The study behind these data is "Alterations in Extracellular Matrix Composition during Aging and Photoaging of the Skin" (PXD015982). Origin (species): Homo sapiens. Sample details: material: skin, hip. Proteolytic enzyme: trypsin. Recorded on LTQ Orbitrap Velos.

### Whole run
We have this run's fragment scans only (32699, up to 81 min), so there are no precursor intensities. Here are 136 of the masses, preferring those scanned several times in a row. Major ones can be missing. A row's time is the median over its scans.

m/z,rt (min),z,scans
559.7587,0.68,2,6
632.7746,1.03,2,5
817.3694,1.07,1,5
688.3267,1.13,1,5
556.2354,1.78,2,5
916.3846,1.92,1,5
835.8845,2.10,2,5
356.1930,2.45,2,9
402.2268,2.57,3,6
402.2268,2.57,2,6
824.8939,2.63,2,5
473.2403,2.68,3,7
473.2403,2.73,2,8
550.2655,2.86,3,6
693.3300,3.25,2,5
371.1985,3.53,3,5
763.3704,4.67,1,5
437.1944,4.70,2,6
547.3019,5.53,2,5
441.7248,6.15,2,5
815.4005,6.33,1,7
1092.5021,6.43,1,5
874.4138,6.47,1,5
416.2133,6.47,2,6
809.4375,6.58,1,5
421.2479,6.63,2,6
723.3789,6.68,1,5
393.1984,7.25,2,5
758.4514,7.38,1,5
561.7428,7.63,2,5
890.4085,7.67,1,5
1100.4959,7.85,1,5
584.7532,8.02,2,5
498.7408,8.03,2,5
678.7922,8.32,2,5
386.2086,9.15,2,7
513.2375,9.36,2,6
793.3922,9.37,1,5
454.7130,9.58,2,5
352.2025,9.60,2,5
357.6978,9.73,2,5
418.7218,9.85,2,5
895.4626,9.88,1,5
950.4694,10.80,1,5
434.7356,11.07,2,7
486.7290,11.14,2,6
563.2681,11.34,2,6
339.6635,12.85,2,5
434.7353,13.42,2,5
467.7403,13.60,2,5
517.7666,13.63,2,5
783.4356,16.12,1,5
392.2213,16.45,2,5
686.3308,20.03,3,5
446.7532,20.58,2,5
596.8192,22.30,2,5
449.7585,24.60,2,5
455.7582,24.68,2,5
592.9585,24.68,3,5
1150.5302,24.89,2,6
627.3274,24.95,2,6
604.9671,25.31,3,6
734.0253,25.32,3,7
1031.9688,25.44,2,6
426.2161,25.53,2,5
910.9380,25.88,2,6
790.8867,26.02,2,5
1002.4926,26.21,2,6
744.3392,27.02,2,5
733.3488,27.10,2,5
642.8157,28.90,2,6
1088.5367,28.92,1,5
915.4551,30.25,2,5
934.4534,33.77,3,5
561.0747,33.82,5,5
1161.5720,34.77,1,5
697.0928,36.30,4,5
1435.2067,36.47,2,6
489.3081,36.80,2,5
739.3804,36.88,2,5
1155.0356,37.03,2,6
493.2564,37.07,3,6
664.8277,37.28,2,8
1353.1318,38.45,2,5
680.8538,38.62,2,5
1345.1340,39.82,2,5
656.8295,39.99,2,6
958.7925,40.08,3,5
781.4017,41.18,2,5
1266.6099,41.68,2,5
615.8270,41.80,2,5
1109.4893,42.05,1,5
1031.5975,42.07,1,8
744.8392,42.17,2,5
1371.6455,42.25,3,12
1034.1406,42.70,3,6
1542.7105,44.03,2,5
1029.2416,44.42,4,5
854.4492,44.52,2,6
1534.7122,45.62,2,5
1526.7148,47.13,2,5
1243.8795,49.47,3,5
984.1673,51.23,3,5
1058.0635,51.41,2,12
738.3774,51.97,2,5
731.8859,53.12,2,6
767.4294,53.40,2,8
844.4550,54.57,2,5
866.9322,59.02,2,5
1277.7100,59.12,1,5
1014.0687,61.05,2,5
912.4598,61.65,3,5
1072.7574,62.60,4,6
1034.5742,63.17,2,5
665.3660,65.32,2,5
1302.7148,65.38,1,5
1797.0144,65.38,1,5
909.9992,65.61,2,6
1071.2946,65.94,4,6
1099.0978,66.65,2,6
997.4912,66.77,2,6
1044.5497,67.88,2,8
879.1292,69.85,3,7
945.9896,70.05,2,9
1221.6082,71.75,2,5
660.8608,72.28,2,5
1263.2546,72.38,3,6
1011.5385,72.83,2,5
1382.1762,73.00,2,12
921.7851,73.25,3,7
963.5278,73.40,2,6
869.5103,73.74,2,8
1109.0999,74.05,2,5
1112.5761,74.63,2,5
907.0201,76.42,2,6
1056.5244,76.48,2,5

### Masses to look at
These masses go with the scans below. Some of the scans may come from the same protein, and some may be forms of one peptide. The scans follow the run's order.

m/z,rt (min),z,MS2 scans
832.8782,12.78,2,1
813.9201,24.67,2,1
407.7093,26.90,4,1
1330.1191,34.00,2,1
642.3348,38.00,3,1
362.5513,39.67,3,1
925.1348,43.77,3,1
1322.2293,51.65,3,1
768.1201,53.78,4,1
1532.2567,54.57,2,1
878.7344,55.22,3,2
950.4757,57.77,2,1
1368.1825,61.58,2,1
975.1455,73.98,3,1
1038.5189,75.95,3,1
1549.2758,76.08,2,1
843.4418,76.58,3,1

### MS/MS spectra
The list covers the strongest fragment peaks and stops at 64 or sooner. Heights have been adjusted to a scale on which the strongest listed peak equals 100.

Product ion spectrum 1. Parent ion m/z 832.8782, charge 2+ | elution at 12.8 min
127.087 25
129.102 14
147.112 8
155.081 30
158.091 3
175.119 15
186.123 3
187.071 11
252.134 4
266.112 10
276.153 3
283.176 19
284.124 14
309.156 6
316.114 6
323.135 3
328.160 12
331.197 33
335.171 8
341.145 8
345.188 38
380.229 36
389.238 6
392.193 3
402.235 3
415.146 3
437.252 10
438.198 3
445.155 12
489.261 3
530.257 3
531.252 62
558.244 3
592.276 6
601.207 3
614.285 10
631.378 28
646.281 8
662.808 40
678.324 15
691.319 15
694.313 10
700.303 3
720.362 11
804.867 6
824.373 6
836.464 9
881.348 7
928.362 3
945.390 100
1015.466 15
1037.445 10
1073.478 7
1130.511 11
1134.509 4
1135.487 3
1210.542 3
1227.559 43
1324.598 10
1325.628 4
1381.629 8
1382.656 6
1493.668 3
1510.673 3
What each peak is:
y(1)+ +R 175.12
y(3)+ +P(ox)G 345.19
y(5)+ +GE 531.25
y(6)+ +D 646.28
y(9)+ +P(ox)GE 945.39
y(10)+ +K 1073.48
y(11)+ +G 1130.51
y(12)+ +P 1227.56
y(12)++ 614.29
y(13)+ +P 1324.60
y(13)++ 662.81
y(14)+ +G 1381.63
y(14)++ 691.32
y(15)+ +E 1510.67
b(2)+ +GP 155.08
b(3)+ +E 284.12
b(4)+ +G 341.15
b(5)+ +P 438.20
b(7)+ +PG 592.28
b(8)+ +K 720.36
b(12)+ 1134.51
y(1)-NH3+ 158.09
y(3)-NH3+ 328.16
y(9)-NH3+ 928.36
y(12)-NH3+ 1210.54
b(3)-H2O+ 266.11
b(4)-H2O+ 323.14
a(2)+ 127.09
precursor-NH3++ 824.37
internal GK 186.12
internal EG 187.07
internal GPP 252.13
internal PGK 283.18
internal GPPG 309.16
internal PPGK 380.23
internal P(ox)GED 415.15
internal P(ox)GEDGE 601.21
Peptide matches:
#1 GPEGPPGKP(ox)GEDGEP(ox)GR	likely, 70%
#2 something unlisted	unlikely, 30%
Source protein: Collagen alpha-2(V) chain (COL5A2, P05997), if the peptide is right

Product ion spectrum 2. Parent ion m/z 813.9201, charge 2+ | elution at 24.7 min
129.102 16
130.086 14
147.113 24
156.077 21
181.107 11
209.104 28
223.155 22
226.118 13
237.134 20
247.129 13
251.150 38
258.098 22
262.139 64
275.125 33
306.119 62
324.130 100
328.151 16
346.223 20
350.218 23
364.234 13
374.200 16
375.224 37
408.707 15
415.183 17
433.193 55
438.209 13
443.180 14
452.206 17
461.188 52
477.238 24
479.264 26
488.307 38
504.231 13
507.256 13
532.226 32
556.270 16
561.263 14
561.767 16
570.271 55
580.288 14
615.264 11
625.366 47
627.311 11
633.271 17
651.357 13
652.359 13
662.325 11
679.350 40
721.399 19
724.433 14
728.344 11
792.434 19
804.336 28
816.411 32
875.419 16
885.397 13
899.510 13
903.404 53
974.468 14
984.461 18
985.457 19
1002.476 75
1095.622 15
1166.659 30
What each peak is:
y(1)+ +K 147.11
y(2)+ +D 262.14
y(3)+ +I 375.22
y(4)+ +L 488.31
y(5)+ +H 625.37
y(6)+ +V 724.43
y(10)+ 1095.62
y(11)+ +A 1166.66
y(12)++ +H 652.36
b(3)+ +ADH 324.13
b(4)+ +H 461.19
b(5)+ +A 532.23
b(6)+ +T 633.27
b(8)+ +NG 804.34
b(9)+ +V 903.40
b(9)++ 452.21
b(10)+ +V 1002.48
b(11)++ +H 570.27
y(1)-H2O+ 129.10
y(1)-NH3+ 130.09
b(3)-H2O+ 306.12
b(4)-H2O+ 443.18
b(6)-H2O+ 615.26
b(9)-H2O+ 885.40
b(10)-H2O+ 984.46
b(11)-H2O++ 561.26
a(4)+ 433.19
a(5)+ 504.23
internal HA-CO 181.11
internal HA 209.10
internal HL-CO 223.16
internal VH 237.13
internal HH-CO 247.13
internal HL 251.15
internal HH 275.13
internal VHL 350.22
internal HLI 364.23
internal HLID 479.26
b(11)-H2O++ iso1 561.77
b(10)-H2O+ iso1 985.46
Peptide matches:
#1 ADHHATNGVVHLIDK	confident, 99%
Source protein: Transforming growth factor-beta-induced protein ig-h3 (TGFBI, Q15582)

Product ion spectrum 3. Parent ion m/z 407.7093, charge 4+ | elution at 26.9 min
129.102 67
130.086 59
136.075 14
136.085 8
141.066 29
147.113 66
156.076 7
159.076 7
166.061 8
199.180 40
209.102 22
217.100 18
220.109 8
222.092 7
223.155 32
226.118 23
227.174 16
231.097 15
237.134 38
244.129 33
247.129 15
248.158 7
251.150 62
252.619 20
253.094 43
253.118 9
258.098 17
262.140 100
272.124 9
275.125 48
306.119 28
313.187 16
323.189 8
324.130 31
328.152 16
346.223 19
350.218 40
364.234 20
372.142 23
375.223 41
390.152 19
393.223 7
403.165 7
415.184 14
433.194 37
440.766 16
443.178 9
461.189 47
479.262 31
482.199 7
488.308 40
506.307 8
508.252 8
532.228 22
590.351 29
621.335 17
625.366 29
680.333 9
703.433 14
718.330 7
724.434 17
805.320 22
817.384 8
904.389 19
Against scan 2, this peptide measures about 0.98 Da heavier. Shared peaks include scan 2's b(4)+, b(5)+, y(1)+, y(2)+, y(3)+, y(4)+, y(5)+ and y(6)+. Shifted by that mass: that scan's b(8)+ to 805.32, b(9)+ to 904.39.
What each peak is:
y(1)+ +K 147.11
y(2)+ +D 262.14
y(3)+ +I 375.22
y(4)+ +L 488.31
y(5)+ +H 625.37
y(5)++ 313.19
y(6)+ +V 724.43
y(8)++ +GV 440.77
b(3)+ +ADH 324.13
b(4)+ +H 461.19
b(4)++ 231.10
b(5)+ +A 532.23
b(8)+ +TN(deam)G 805.32
b(8)++ 403.17
b(9)+ +V 904.39
y(1)-H2O+ 129.10
y(1)-NH3+ 130.09
y(2)-H2O+ 244.13
b(3)-H2O+ 306.12
b(4)-H2O+ 443.18
b(4)-H2O++ 222.09
a(2)+ 159.08
a(4)+ 433.19
internal LI-CO 199.18
internal HA 209.10
internal HL-CO 223.16
internal LI 227.17
internal VH 237.13
internal HH-CO 247.13
internal HL 251.15
internal DH 253.09
internal N(deam)GV 272.12
internal HH 275.13
internal VHL 350.22
internal HLI 364.23
internal DHH 390.15
internal GVVH 393.22
internal HLID 479.26
Peptide matches:
#1 ADHHATN(deam)GVVHLIDK	probable, 95%
Source protein: Transforming growth factor-beta-induced protein ig-h3 (TGFBI, Q15582)

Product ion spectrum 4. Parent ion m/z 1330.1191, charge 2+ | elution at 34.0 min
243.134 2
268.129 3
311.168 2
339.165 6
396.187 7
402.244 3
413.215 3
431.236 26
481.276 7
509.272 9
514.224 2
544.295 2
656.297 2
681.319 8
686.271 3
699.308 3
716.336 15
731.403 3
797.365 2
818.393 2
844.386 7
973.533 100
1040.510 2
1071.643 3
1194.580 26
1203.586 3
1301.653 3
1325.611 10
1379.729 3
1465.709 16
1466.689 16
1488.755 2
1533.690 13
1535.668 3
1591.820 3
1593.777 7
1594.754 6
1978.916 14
What each peak is:
y(4)+ 431.24
y(7)+ +P(ox)GD 716.34
y(9)+ +GA 844.39
y(11)+ +PV 1040.51
y(13)+ +PG 1194.58
y(16)+ +P(ox)GT 1465.71
y(18)+ +GA 1593.78
y(22)+ 1978.92
b(8)+ 681.32
y(7)-NH3+ 699.31
internal P(ox)GP 268.13
internal GPVG 311.17
internal P(ox)GPA 339.17
internal P(ox)GPAG 396.19
internal P(ox)GPAGL 509.27
internal P(ox)GSQGA 514.22
Peptide matches:
#1 GDP(ox)GPAGLP(ox)GSQGAP(ox)GTPGPVGAP(ox)GDAGQR	unlikely, 35%
#2 something unlisted	likely, 65%
Source protein: Collagen alpha-2(V) chain (COL5A2, P05997), if the peptide is right

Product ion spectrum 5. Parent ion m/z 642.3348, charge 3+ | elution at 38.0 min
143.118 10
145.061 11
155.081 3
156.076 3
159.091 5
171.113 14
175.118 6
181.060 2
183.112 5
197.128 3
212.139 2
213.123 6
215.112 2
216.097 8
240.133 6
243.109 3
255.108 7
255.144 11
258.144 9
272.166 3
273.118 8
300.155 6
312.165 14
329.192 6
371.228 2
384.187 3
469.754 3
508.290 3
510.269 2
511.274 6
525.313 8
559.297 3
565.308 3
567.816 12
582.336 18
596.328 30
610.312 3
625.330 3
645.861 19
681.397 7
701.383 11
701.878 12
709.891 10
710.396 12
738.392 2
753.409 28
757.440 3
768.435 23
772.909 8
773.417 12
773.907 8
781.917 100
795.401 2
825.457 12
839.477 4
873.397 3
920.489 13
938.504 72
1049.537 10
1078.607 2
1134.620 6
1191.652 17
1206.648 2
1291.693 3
What each peak is:
y(1)+ +R 175.12
y(3)+ +GP 329.19
y(5)+ +PV 525.31
y(6)+ +G 582.34
y(7)+ +V 681.40
y(8)+ +S 768.44
y(9)+ +G 825.46
y(10)+ +P(ox) 938.50
y(10)++ 469.75
b(1)+ +(cam)-S 145.06
y(2)-NH3+ 255.14
y(3)-NH3+ 312.17
y(5)-NH3+ 508.29
y(6)-NH3+ 565.31
y(10)-H2O+ 920.49
internal LGS-H2O 240.13
internal GSQ-H2O 255.11
internal LGS 258.14
internal GSQ 273.12
Peptide matches:
#1 (cam)-SGLGSQVGLMP(ox)GSVGPVGPR	possible, 40%
#2 something unlisted	possible, 60%
Source protein: Collagen alpha-2(V) chain (COL5A2, P05997), if the peptide is right

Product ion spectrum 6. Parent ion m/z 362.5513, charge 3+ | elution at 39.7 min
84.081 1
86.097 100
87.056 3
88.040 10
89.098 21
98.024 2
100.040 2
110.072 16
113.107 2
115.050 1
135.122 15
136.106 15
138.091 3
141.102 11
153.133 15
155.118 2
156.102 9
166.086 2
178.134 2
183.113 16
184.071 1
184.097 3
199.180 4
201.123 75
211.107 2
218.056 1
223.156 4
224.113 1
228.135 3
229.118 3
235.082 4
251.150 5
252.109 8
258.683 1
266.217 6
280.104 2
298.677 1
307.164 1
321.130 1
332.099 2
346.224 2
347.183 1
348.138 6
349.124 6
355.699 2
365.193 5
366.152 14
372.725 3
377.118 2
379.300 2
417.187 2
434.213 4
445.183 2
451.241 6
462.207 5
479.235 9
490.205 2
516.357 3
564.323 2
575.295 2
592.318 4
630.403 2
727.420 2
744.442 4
What each peak is:
y(1)+ +K(+6) 153.13
y(2)+ +L 266.22
y(3)+ +I 379.30
y(4)+ +H 516.36
y(4)++ 258.68
y(5)+ +N 630.40
y(6)+ +N 744.44
y(6)++ 372.73
b(2)+ +DL 229.12
y(1)-H2O+ 135.12
y(1)-NH3+ 136.11
y(6)-NH3+ 727.42
b(2)-H2O+ 211.11
a(1)+ 88.04
a(2)+ 201.12
internal HI-CO 223.16
internal NH-CO 224.11
internal LN 228.14
internal HI 251.15
internal NH 252.11
internal NHI 365.19
internal NNH 366.15
internal LNNH 479.24
immonium L/I 86.10
immonium N 87.06
immonium H 110.07
Peptide matches:
#1 DLLNNHILK(+6)	confident, 99%
Source protein: Transforming growth factor-beta-induced protein ig-h3 (TGFBI, Q15582)

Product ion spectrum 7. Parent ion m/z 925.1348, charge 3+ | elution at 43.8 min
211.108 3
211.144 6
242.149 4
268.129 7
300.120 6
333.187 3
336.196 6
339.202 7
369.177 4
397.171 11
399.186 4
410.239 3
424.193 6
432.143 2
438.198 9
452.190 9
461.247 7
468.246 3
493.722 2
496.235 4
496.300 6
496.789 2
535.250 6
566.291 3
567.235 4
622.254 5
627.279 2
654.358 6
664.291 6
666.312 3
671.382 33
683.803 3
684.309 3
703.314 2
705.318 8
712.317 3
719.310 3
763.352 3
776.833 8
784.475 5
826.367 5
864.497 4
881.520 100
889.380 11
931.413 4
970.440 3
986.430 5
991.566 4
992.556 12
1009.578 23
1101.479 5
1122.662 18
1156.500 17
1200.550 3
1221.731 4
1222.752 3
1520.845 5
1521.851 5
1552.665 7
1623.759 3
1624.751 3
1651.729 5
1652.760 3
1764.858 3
What each peak is:
y(3)+ +ASR 333.19
y(4)+ +Q 461.25
y(6)+ +PI 671.38
y(6)++ 336.20
y(7)+ +L 784.48
y(8)+ +P 881.52
y(9)+ +Q 1009.58
y(10)+ +I 1122.66
y(11)+ +V 1221.73
y(14)+ +P(ox)GE 1520.85
b(5)+ 452.19
b(7)+ +P(ox)G 622.25
b(8)+ +P 719.31
b(10)+ +P(ox)G 889.38
b(11)+ +P 986.43
b(11)++ 493.72
b(13)+ +P(ox)G 1156.50
b(14)++ +P 627.28
b(15)++ +P(ox) 683.80
b(16)++ +G 712.32
b(17)+ +E 1552.67
b(17)++ 776.83
b(18)+ +V 1651.73
b(18)++ 826.37
y(6)-NH3+ 654.36
y(8)-NH3+ 864.50
y(9)-H2O+ 991.57
y(9)-NH3+ 992.56
b(16)-H2O++ 703.31
a(5)+ 424.19
internal PP(ox) 211.11
internal PL 211.14
internal IQ 242.15
internal P(ox)GP 268.13
internal P(ox)GE 300.12
internal IQP 339.20
internal PP(ox)GE 397.17
internal P(ox)GEV 399.19
internal PIQA 410.24
internal P(ox)GPP(ox)G 438.20
internal P(ox)GPP(ox)GP 535.25
b(15)++ iso1 684.31
y(14)+ iso1 1521.85
Peptide matches:
#1 GEAGHP(ox)GPP(ox)GPP(ox)GPP(ox)GEVIQPLPIQASR	likely, 70%
#2 something unlisted	unlikely, 30%
Source protein: Collagen alpha-1(V) chain (COL5A1, P20908), if the peptide is right

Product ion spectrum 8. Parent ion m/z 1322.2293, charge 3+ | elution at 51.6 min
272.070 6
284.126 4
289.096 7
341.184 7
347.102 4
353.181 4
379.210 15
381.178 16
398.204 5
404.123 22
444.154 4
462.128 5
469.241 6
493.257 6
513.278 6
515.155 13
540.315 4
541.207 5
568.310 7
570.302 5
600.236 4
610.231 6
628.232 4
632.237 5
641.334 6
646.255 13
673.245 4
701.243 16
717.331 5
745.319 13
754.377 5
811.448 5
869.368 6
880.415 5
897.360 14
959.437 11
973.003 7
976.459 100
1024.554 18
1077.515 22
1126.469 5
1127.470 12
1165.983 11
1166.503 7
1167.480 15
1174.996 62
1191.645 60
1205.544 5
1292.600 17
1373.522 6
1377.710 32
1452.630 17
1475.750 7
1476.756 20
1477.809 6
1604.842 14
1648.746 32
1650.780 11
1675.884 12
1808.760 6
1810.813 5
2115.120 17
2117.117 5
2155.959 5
What each peak is:
y(3)+ +FGR 379.21
y(4)+ +N 493.26
y(10)+ 976.46
y(11)+ +T 1077.52
y(12)+ +Q 1205.54
y(13)+ +S 1292.60
y(14)+ +C(cam) 1452.63
y(16)+ +PV 1648.75
y(17)+ +C(cam) 1808.76
y(21)++ 1126.47
y(22)++ +P 1175.00
b(5)+ 646.26
b(6)+ +V 745.32
b(16)+ 1810.81
y(10)-NH3+ 959.44
y(22)-H2O++ 1165.98
y(22)-NH3++ 1166.50
b(5)-H2O+ 628.23
internal ADP 284.13
internal C(cam)Q 289.10
internal DC(cam)A 347.10
internal TPPG 353.18
internal PPGE 381.18
internal C(cam)QD 404.12
internal C(cam)ADP 444.15
internal DC(cam)AD 462.13
internal PPGEC(cam) 541.21
internal PPGEC(cam)C(cam) 701.24
Peptide matches:
#1 IEC(cam)QDVLDC(cam)ADPVTPPGEC(cam)C(cam)PVC(cam)SQTPGGGNTNFGR	probable, 90%
Source protein: Collagen alpha-2(V) chain (COL5A2, P05997)

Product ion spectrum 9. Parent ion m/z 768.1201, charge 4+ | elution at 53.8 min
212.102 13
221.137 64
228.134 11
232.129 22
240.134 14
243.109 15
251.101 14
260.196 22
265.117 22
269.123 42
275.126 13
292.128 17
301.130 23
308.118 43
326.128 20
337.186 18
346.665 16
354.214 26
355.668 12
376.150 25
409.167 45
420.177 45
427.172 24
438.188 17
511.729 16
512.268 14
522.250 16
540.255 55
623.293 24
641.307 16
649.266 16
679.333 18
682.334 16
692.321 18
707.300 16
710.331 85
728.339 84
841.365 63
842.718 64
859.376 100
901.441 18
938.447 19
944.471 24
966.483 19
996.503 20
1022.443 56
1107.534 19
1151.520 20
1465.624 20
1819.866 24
What each peak is:
y(2)+ +VN 232.13
b(3)+ +HGM 326.13
b(4)+ +T 427.17
b(5)+ +L 540.26
b(6)+ +T 641.31
b(7)+ +S 728.34
b(8)+ +M 859.38
b(9)+ +Y 1022.44
b(9)++ 511.73
b(13)+ 1465.62
b(16)+ +IQI 1819.87
b(3)-H2O+ 308.12
b(4)-H2O+ 409.17
b(5)-H2O+ 522.25
b(6)-H2O+ 623.29
b(7)-H2O+ 710.33
b(7)-H2O++ 355.67
b(8)-H2O+ 841.37
a(5)+ 512.27
internal PN 212.10
internal NI 228.13
internal QN 243.11
internal PNG 269.12
internal HH 275.13
internal YQ 292.13
internal HY 301.13
internal HHY 438.19
Peptide matches:
#1 HGMTLTSMYQNSNIQIHHYPNGIVTVN	probable, 90%
Source protein: Transforming growth factor-beta-induced protein ig-h3 (TGFBI, Q15582)

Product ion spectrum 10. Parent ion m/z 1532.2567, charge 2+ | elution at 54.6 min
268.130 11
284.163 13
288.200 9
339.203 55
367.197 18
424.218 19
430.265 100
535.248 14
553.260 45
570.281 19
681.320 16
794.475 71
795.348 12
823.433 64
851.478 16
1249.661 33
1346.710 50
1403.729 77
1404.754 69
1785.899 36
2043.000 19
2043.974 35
What each peak is:
y(4)+ 430.27
y(8)+ 794.48
y(13)+ 1249.66
y(14)+ +P 1346.71
y(15)+ +G 1403.73
y(19)+ 1785.90
y(22)+ +P(ox)GS 2043.00
b(3)+ +GIP(ox) 284.16
internal P(ox)GP 268.13
internal P(ox)GPV 367.20
internal P(ox)GPVG 424.22
internal P(ox)GPVGE 553.26
Peptide matches:
#1 GIP(ox)GPVGEQGLP(ox)GSP(ox)GPDGPP(ox)GPMGPPGLP(ox)GLK	unlikely, 30%
#2 something unlisted	likely, 70%
Source protein: Collagen alpha-1(V) chain (COL5A1, P20908), if the peptide is right

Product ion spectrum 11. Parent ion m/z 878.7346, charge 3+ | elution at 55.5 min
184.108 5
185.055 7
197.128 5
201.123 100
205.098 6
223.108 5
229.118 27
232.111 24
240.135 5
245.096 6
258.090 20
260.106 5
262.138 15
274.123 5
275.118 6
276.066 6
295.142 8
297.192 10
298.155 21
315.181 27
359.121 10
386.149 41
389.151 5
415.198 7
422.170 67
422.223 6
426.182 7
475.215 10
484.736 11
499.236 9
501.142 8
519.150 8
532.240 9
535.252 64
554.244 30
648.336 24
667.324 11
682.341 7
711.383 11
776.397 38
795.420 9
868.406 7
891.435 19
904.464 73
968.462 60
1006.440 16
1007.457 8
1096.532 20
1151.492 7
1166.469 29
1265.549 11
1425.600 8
What each peak is:
y(2)+ +DK 262.14
y(3)+ +C(cam) 422.17
y(4)+ +L 535.25
y(5)+ +I 648.34
y(7)+ +GA 776.40
y(8)+ +N(deam) 891.44
y(9)+ +D 1006.44
y(10)+ +C(cam) 1166.47
y(11)+ +V 1265.55
y(12)+ +C(cam) 1425.60
b(2)+ +DI 229.12
b(3)+ +W 415.20
b(6)+ +KPA 711.38
b(8)+ +PC(cam) 968.46
b(8)++ 484.74
b(9)+ +Q 1096.53
a(2)+ 201.12
internal C(cam)V-CO 232.11
internal PC(cam) 258.09
internal C(cam)V 260.11
internal IC(cam) 274.12
internal C(cam)D 276.07
internal KPA 297.19
internal WK 315.18
internal DN(deam)GA 359.12
internal PC(cam)Q 386.15
internal LC(cam)D 389.15
internal PAPC(cam) 426.18
internal PC(cam)QI 499.24
internal PAPC(cam)QI 667.32
Peptide matches:
#1 DIWKPAPC(cam)QIC(cam)VC(cam)DN(deam)GAILC(cam)DK	confident, 99%
Source protein: Collagen alpha-2(V) chain (COL5A2, P05997)

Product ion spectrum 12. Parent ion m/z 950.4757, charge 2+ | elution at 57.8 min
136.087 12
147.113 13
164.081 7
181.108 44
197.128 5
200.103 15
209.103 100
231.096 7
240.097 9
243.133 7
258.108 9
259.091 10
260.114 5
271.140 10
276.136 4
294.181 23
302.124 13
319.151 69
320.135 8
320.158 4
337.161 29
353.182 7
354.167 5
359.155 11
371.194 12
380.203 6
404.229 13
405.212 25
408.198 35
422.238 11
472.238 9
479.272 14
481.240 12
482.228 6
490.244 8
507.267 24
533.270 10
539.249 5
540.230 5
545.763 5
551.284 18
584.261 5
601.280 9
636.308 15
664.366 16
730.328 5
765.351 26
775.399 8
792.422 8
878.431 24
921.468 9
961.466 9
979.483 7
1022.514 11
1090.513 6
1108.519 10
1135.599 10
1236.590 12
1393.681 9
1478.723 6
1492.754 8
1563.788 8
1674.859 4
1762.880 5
What each peak is:
y(1)+ +K 147.11
y(2)+ +F 294.18
y(3)+ +Q 422.24
y(4)+ +E 551.28
y(5)+ +L 664.37
y(6)+ +Q 792.42
y(7)+ +E 921.47
y(8)+ +T 1022.51
y(9)+ +L 1135.60
y(11)+ +EE 1393.68
y(12)+ +V 1492.75
y(13)+ +A 1563.79
y(15)+ +AQ 1762.88
b(2)+ +HA 209.10
b(3)+ +Q 337.16
b(4)+ +A 408.20
b(5)+ +V 507.27
b(6)+ +E 636.31
b(7)+ +E 765.35
b(8)+ +L 878.43
b(9)+ +T 979.48
b(9)++ 490.24
b(10)+ +E 1108.52
b(11)+ +Q 1236.59
b(13)+ +LE 1478.72
y(3)-H2O+ 404.23
y(3)-NH3+ 405.21
y(4)-H2O+ 533.27
y(6)-NH3+ 775.40
b(3)-H2O+ 319.15
b(3)-NH3+ 320.14
b(9)-H2O+ 961.47
b(9)-H2O++ 481.24
b(10)-H2O+ 1090.51
b(10)-H2O++ 545.76
a(2)+ 181.11
a(4)+ 380.20
a(5)+ 479.27
internal AQ 200.10
internal TE 231.10
internal EQ-H2O 240.10
internal EL 243.13
internal EQ 258.11
internal EE 259.09
internal AQA 271.14
internal QF 276.14
internal EQL-H2O 353.18
internal TEQ 359.16
internal EQL 371.19
internal LTEQ 472.24
Peptide matches:
#1 HAQAVEELTEQLEQFK	confident, 99%
Source protein: Myosin-11 (MYH11, P35749)

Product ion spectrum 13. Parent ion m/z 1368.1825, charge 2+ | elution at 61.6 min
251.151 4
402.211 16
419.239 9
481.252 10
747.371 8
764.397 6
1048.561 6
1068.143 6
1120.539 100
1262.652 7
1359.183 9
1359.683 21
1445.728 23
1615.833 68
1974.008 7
What each peak is:
y(3)+ +PFR 419.24
y(13)+ 1445.73
y(15)+ +GL 1615.83
b(5)+ 481.25
b(12)+ 1120.54
y(3)-NH3+ 402.21
b(8)-NH3+ 747.37
precursor-H2O++ 1359.18
precursor-NH3++ 1359.68
Peptide matches:
#1 GPP(ox)GRP(ox)GLP(ox)GADGLP(ox)GPPGTM(ox)LMLPFR	unlikely, 20%
#2 GP(ox)PGRP(ox)GLP(ox)GADGLP(ox)GPP(ox)GTMLMLPFR	unlikely, 15%
#3 something unlisted	likely, 65%
The peaks do not settle the modification site.
Source protein: Collagen alpha-1(V) chain (COL5A1, P20908) (or a close relative), if the peptide is right

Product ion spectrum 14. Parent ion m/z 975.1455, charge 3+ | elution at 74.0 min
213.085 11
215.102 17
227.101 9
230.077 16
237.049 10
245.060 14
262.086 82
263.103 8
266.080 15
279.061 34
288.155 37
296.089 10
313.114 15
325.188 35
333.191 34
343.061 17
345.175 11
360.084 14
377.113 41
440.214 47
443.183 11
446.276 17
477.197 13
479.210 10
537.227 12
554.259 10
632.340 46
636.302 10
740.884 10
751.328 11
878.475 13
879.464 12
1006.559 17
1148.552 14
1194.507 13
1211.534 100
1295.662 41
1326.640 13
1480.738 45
What each peak is:
y(2)+ +WK 333.19
y(3)+ +L 446.28
y(5)+ +AD 632.34
y(7)+ +FV 878.48
y(11)+ 1295.66
y(13)+ +NA 1480.74
b(2)+ +NM(ox) 262.09
b(3)+ +D 377.11
b(2)-NH3+ 245.06
b(3)-CH4SO+ 313.11
b(3)-NH3+ 360.08
internal DP 213.09
internal ND 230.08
internal VTS 288.16
internal PLN 325.19
internal DPLN 440.21
internal PLNDN 554.26
Peptide matches:
#1 NM(ox)DPLNDNVTSLLNASSDKFVADLWK	probable, 90%
Source protein: Myosin-11 (MYH11, P35749)

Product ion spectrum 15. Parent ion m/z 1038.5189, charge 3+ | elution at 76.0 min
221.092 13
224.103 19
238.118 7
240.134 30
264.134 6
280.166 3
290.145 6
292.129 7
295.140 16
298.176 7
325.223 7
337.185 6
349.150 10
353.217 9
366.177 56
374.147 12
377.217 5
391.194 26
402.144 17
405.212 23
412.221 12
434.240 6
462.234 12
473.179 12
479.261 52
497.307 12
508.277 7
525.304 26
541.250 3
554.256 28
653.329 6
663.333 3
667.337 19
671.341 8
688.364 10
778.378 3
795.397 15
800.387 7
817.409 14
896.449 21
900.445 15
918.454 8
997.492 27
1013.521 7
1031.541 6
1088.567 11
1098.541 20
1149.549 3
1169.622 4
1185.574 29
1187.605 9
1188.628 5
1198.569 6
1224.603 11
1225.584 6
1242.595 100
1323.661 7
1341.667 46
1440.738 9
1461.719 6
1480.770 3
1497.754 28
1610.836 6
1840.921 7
What each peak is:
y(2)+ +DR 290.15
y(3)+ +T 391.19
y(4)+ +Y 554.26
y(5)+ +L 667.34
y(6)+ +Q 795.40
y(7)+ +T 896.45
y(9)+ +TT 1098.54
y(10)+ +S 1185.57
y(11)+ +G 1242.60
y(12)+ +V 1341.67
y(12)++ 671.34
y(13)+ +V 1440.74
y(14)+ +G 1497.75
y(15)+ +L 1610.84
y(17)+ +ET 1840.92
b(4)+ 402.14
b(5)+ +A 473.18
y(11)-NH3+ 1225.58
y(12)-H2O+ 1323.66
a(4)+ 374.15
internal PLS-H2O 280.17
internal PLS 298.18
internal AALP 353.22
internal QLY 405.21
internal PLSN 412.22
internal PLSNL 525.30
internal PLSNLY 688.36
Peptide matches:
#1 GC(cam)P(ox)AALPLSNLYETLGVVGSTTTQLYTDR	likely, 70%
#2 something unlisted	unlikely, 30%
Source protein: Transforming growth factor-beta-induced protein ig-h3 (TGFBI, Q15582), if the peptide is right

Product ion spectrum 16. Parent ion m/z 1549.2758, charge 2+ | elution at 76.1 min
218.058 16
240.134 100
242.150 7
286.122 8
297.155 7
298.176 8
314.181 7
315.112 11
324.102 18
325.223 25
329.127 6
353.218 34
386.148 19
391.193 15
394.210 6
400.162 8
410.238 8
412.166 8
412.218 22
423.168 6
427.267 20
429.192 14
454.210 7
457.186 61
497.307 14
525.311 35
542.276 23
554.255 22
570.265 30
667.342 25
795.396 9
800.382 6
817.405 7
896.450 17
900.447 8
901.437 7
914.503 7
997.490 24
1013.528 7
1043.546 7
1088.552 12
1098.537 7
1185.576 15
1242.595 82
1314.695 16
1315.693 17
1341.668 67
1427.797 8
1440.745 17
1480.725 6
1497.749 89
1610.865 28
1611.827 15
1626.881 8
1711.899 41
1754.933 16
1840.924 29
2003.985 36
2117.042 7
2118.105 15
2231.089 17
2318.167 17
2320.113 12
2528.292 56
What each peak is:
y(3)+ +TDR 391.19
y(4)+ +Y 554.26
y(5)+ +L 667.34
y(6)+ +Q 795.40
y(7)+ +T 896.45
y(8)+ +T 997.49
y(9)+ +T 1098.54
y(10)+ +S 1185.58
y(11)+ +G 1242.60
y(12)+ +V 1341.67
y(13)+ +V 1440.75
y(14)+ +G 1497.75
y(15)+ +L 1610.87
y(16)+ +T 1711.90
y(17)+ +E 1840.92
y(18)+ +Y 2003.99
y(19)+ +L 2117.04
y(20)+ +N 2231.09
y(21)+ +S 2318.17
y(23)+ +PL 2528.29
b(2)+ +GC(cam) 218.06
b(3)+ +P 315.11
b(4)+ +A 386.15
b(5)+ +A 457.19
b(6)+ +L 570.27
y(14)-NH3+ 1480.73
a(5)+ 429.19
a(6)+ 542.28
internal PAA 240.13
internal QL 242.15
internal PLS 298.18
internal C(cam)PA 329.13
internal PAAL 353.22
internal C(cam)PAA 400.16
internal PLSN 412.22
Peptide matches:
#1 GC(cam)PAALPLSNLYETLGVVGSTTTQLYTDR	confident, 99%
Source protein: Transforming growth factor-beta-induced protein ig-h3 (TGFBI, Q15582)

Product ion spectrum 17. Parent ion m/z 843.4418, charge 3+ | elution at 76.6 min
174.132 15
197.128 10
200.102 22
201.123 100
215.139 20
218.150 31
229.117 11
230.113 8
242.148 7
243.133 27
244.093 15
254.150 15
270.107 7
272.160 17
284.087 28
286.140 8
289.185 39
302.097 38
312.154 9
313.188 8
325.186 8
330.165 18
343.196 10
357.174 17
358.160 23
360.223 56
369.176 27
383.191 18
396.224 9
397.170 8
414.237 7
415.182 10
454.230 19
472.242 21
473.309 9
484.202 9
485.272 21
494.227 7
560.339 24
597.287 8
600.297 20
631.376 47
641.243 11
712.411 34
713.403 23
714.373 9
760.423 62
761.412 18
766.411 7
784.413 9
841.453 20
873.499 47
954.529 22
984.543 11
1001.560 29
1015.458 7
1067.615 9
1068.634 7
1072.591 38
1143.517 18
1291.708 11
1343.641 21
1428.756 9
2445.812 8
What each peak is:
y(2)+ +AK 218.15
y(3)+ +A 289.19
y(4)+ +A 360.22
y(5)+ +L 473.31
y(6)+ +S 560.34
y(7)+ +A 631.38
y(8)+ +E 760.42
y(9)+ +L 873.50
y(10)+ +Q 1001.56
y(11)+ +A 1072.59
y(14)+ +DQI 1428.76
b(2)+ +SL 201.12
b(3)+ +E 330.17
b(12)+ 1343.64
y(3)-NH3+ 272.16
y(4)-NH3+ 343.20
y(10)-NH3+ 984.54
b(3)-H2O+ 312.15
b(4)-H2O+ 369.18
b(5)-H2O+ 484.20
b(6)-H2O+ 597.29
internal AQ 200.10
internal LE-CO 215.14
internal DL 229.12
internal QI 242.15
internal LE 243.13
internal DQ 244.09
internal EGD-H2O 284.09
internal GDL 286.14
internal EGD 302.10
internal QIA 313.19
internal DQI 357.17
internal DLE 358.16
internal LEGD 415.18
internal DLKD 472.24
internal LKDQ 485.27
Peptide matches:
#1 SLEGDLEDLKDQIAQLEASLAAAK	confident, 99%
Source protein: Lamin-B1 (LMNB1, P20700)

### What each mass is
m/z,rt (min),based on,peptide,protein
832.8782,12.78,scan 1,GPEGPPGKP(ox)GEDGEP(ox)GR (uncertain),"COL5A2, if the peptide is right"
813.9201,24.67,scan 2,ADHHATNGVVHLIDK,TGFBI
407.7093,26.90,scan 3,ADHHATN(deam)GVVHLIDK,TGFBI
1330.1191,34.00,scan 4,GDP(ox)GPAGLP(ox)GSQGAP(ox)GTPGPVGAP(ox)GDAGQR (only a guess),"COL5A2, if the peptide is right"
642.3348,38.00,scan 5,(cam)-SGLGSQVGLMP(ox)GSVGPVGPR (only a guess),"COL5A2, if the peptide is right"
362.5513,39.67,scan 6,DLLNNHILK(+6),TGFBI
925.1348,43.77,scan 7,GEAGHP(ox)GPP(ox)GPP(ox)GPP(ox)GEVIQPLPIQASR (uncertain),"COL5A1, if the peptide is right"
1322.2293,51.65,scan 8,IEC(cam)QDVLDC(cam)ADPVTPPGEC(cam)C(cam)PVC(cam)SQTPGGGNTNFGR,COL5A2
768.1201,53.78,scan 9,HGMTLTSMYQNSNIQIHHYPNGIVTVN,TGFBI
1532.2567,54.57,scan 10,GIP(ox)GPVGEQGLP(ox)GSP(ox)GPDGPP(ox)GPMGPPGLP(ox)GLK (only a guess),"COL5A1, if the peptide is right"
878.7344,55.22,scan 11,DIWKPAPC(cam)QIC(cam)VC(cam)DN(deam)GAILC(cam)DK,COL5A2
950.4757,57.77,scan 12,HAQAVEELTEQLEQFK,MYH11
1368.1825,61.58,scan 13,GPP(ox)GRP(ox)GLP(ox)GADGLP(ox)GPPGTM(ox)LMLPFR (only a guess),"COL5A1 (or a close relative), if the peptide is right"
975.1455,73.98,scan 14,NM(ox)DPLNDNVTSLLNASSDKFVADLWK,MYH11
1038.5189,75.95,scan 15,GC(cam)P(ox)AALPLSNLYETLGVVGSTTTQLYTDR (uncertain),"TGFBI, if the peptide is right"
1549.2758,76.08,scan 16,GC(cam)PAALPLSNLYETLGVVGSTTTQLYTDR,TGFBI
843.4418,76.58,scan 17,SLEGDLEDLKDQIAQLEASLAAAK,LMNB1

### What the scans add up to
- Scans 2, 3, 6, 9 and 16: 4 peptides of Transforming growth factor-beta-induced protein ig-h3 (TGFBI, Q15582). These scans cover residues 96-124, 187-213, 220-234 and 305-313 of its 683 residues. Scan 15 may belong here too.
- Scans 8 and 11: 2 peptides of Collagen alpha-2(V) chain (COL5A2, P05997). These scans cover residues 52-109 of its 1499 residues. Scans 1, 4 and 5 may belong here too.
- Scans 12 and 14: 2 peptides of Myosin-11 (MYH11, P35749). These scans cover residues 595-620 and 1201-1216 of its 1972 residues.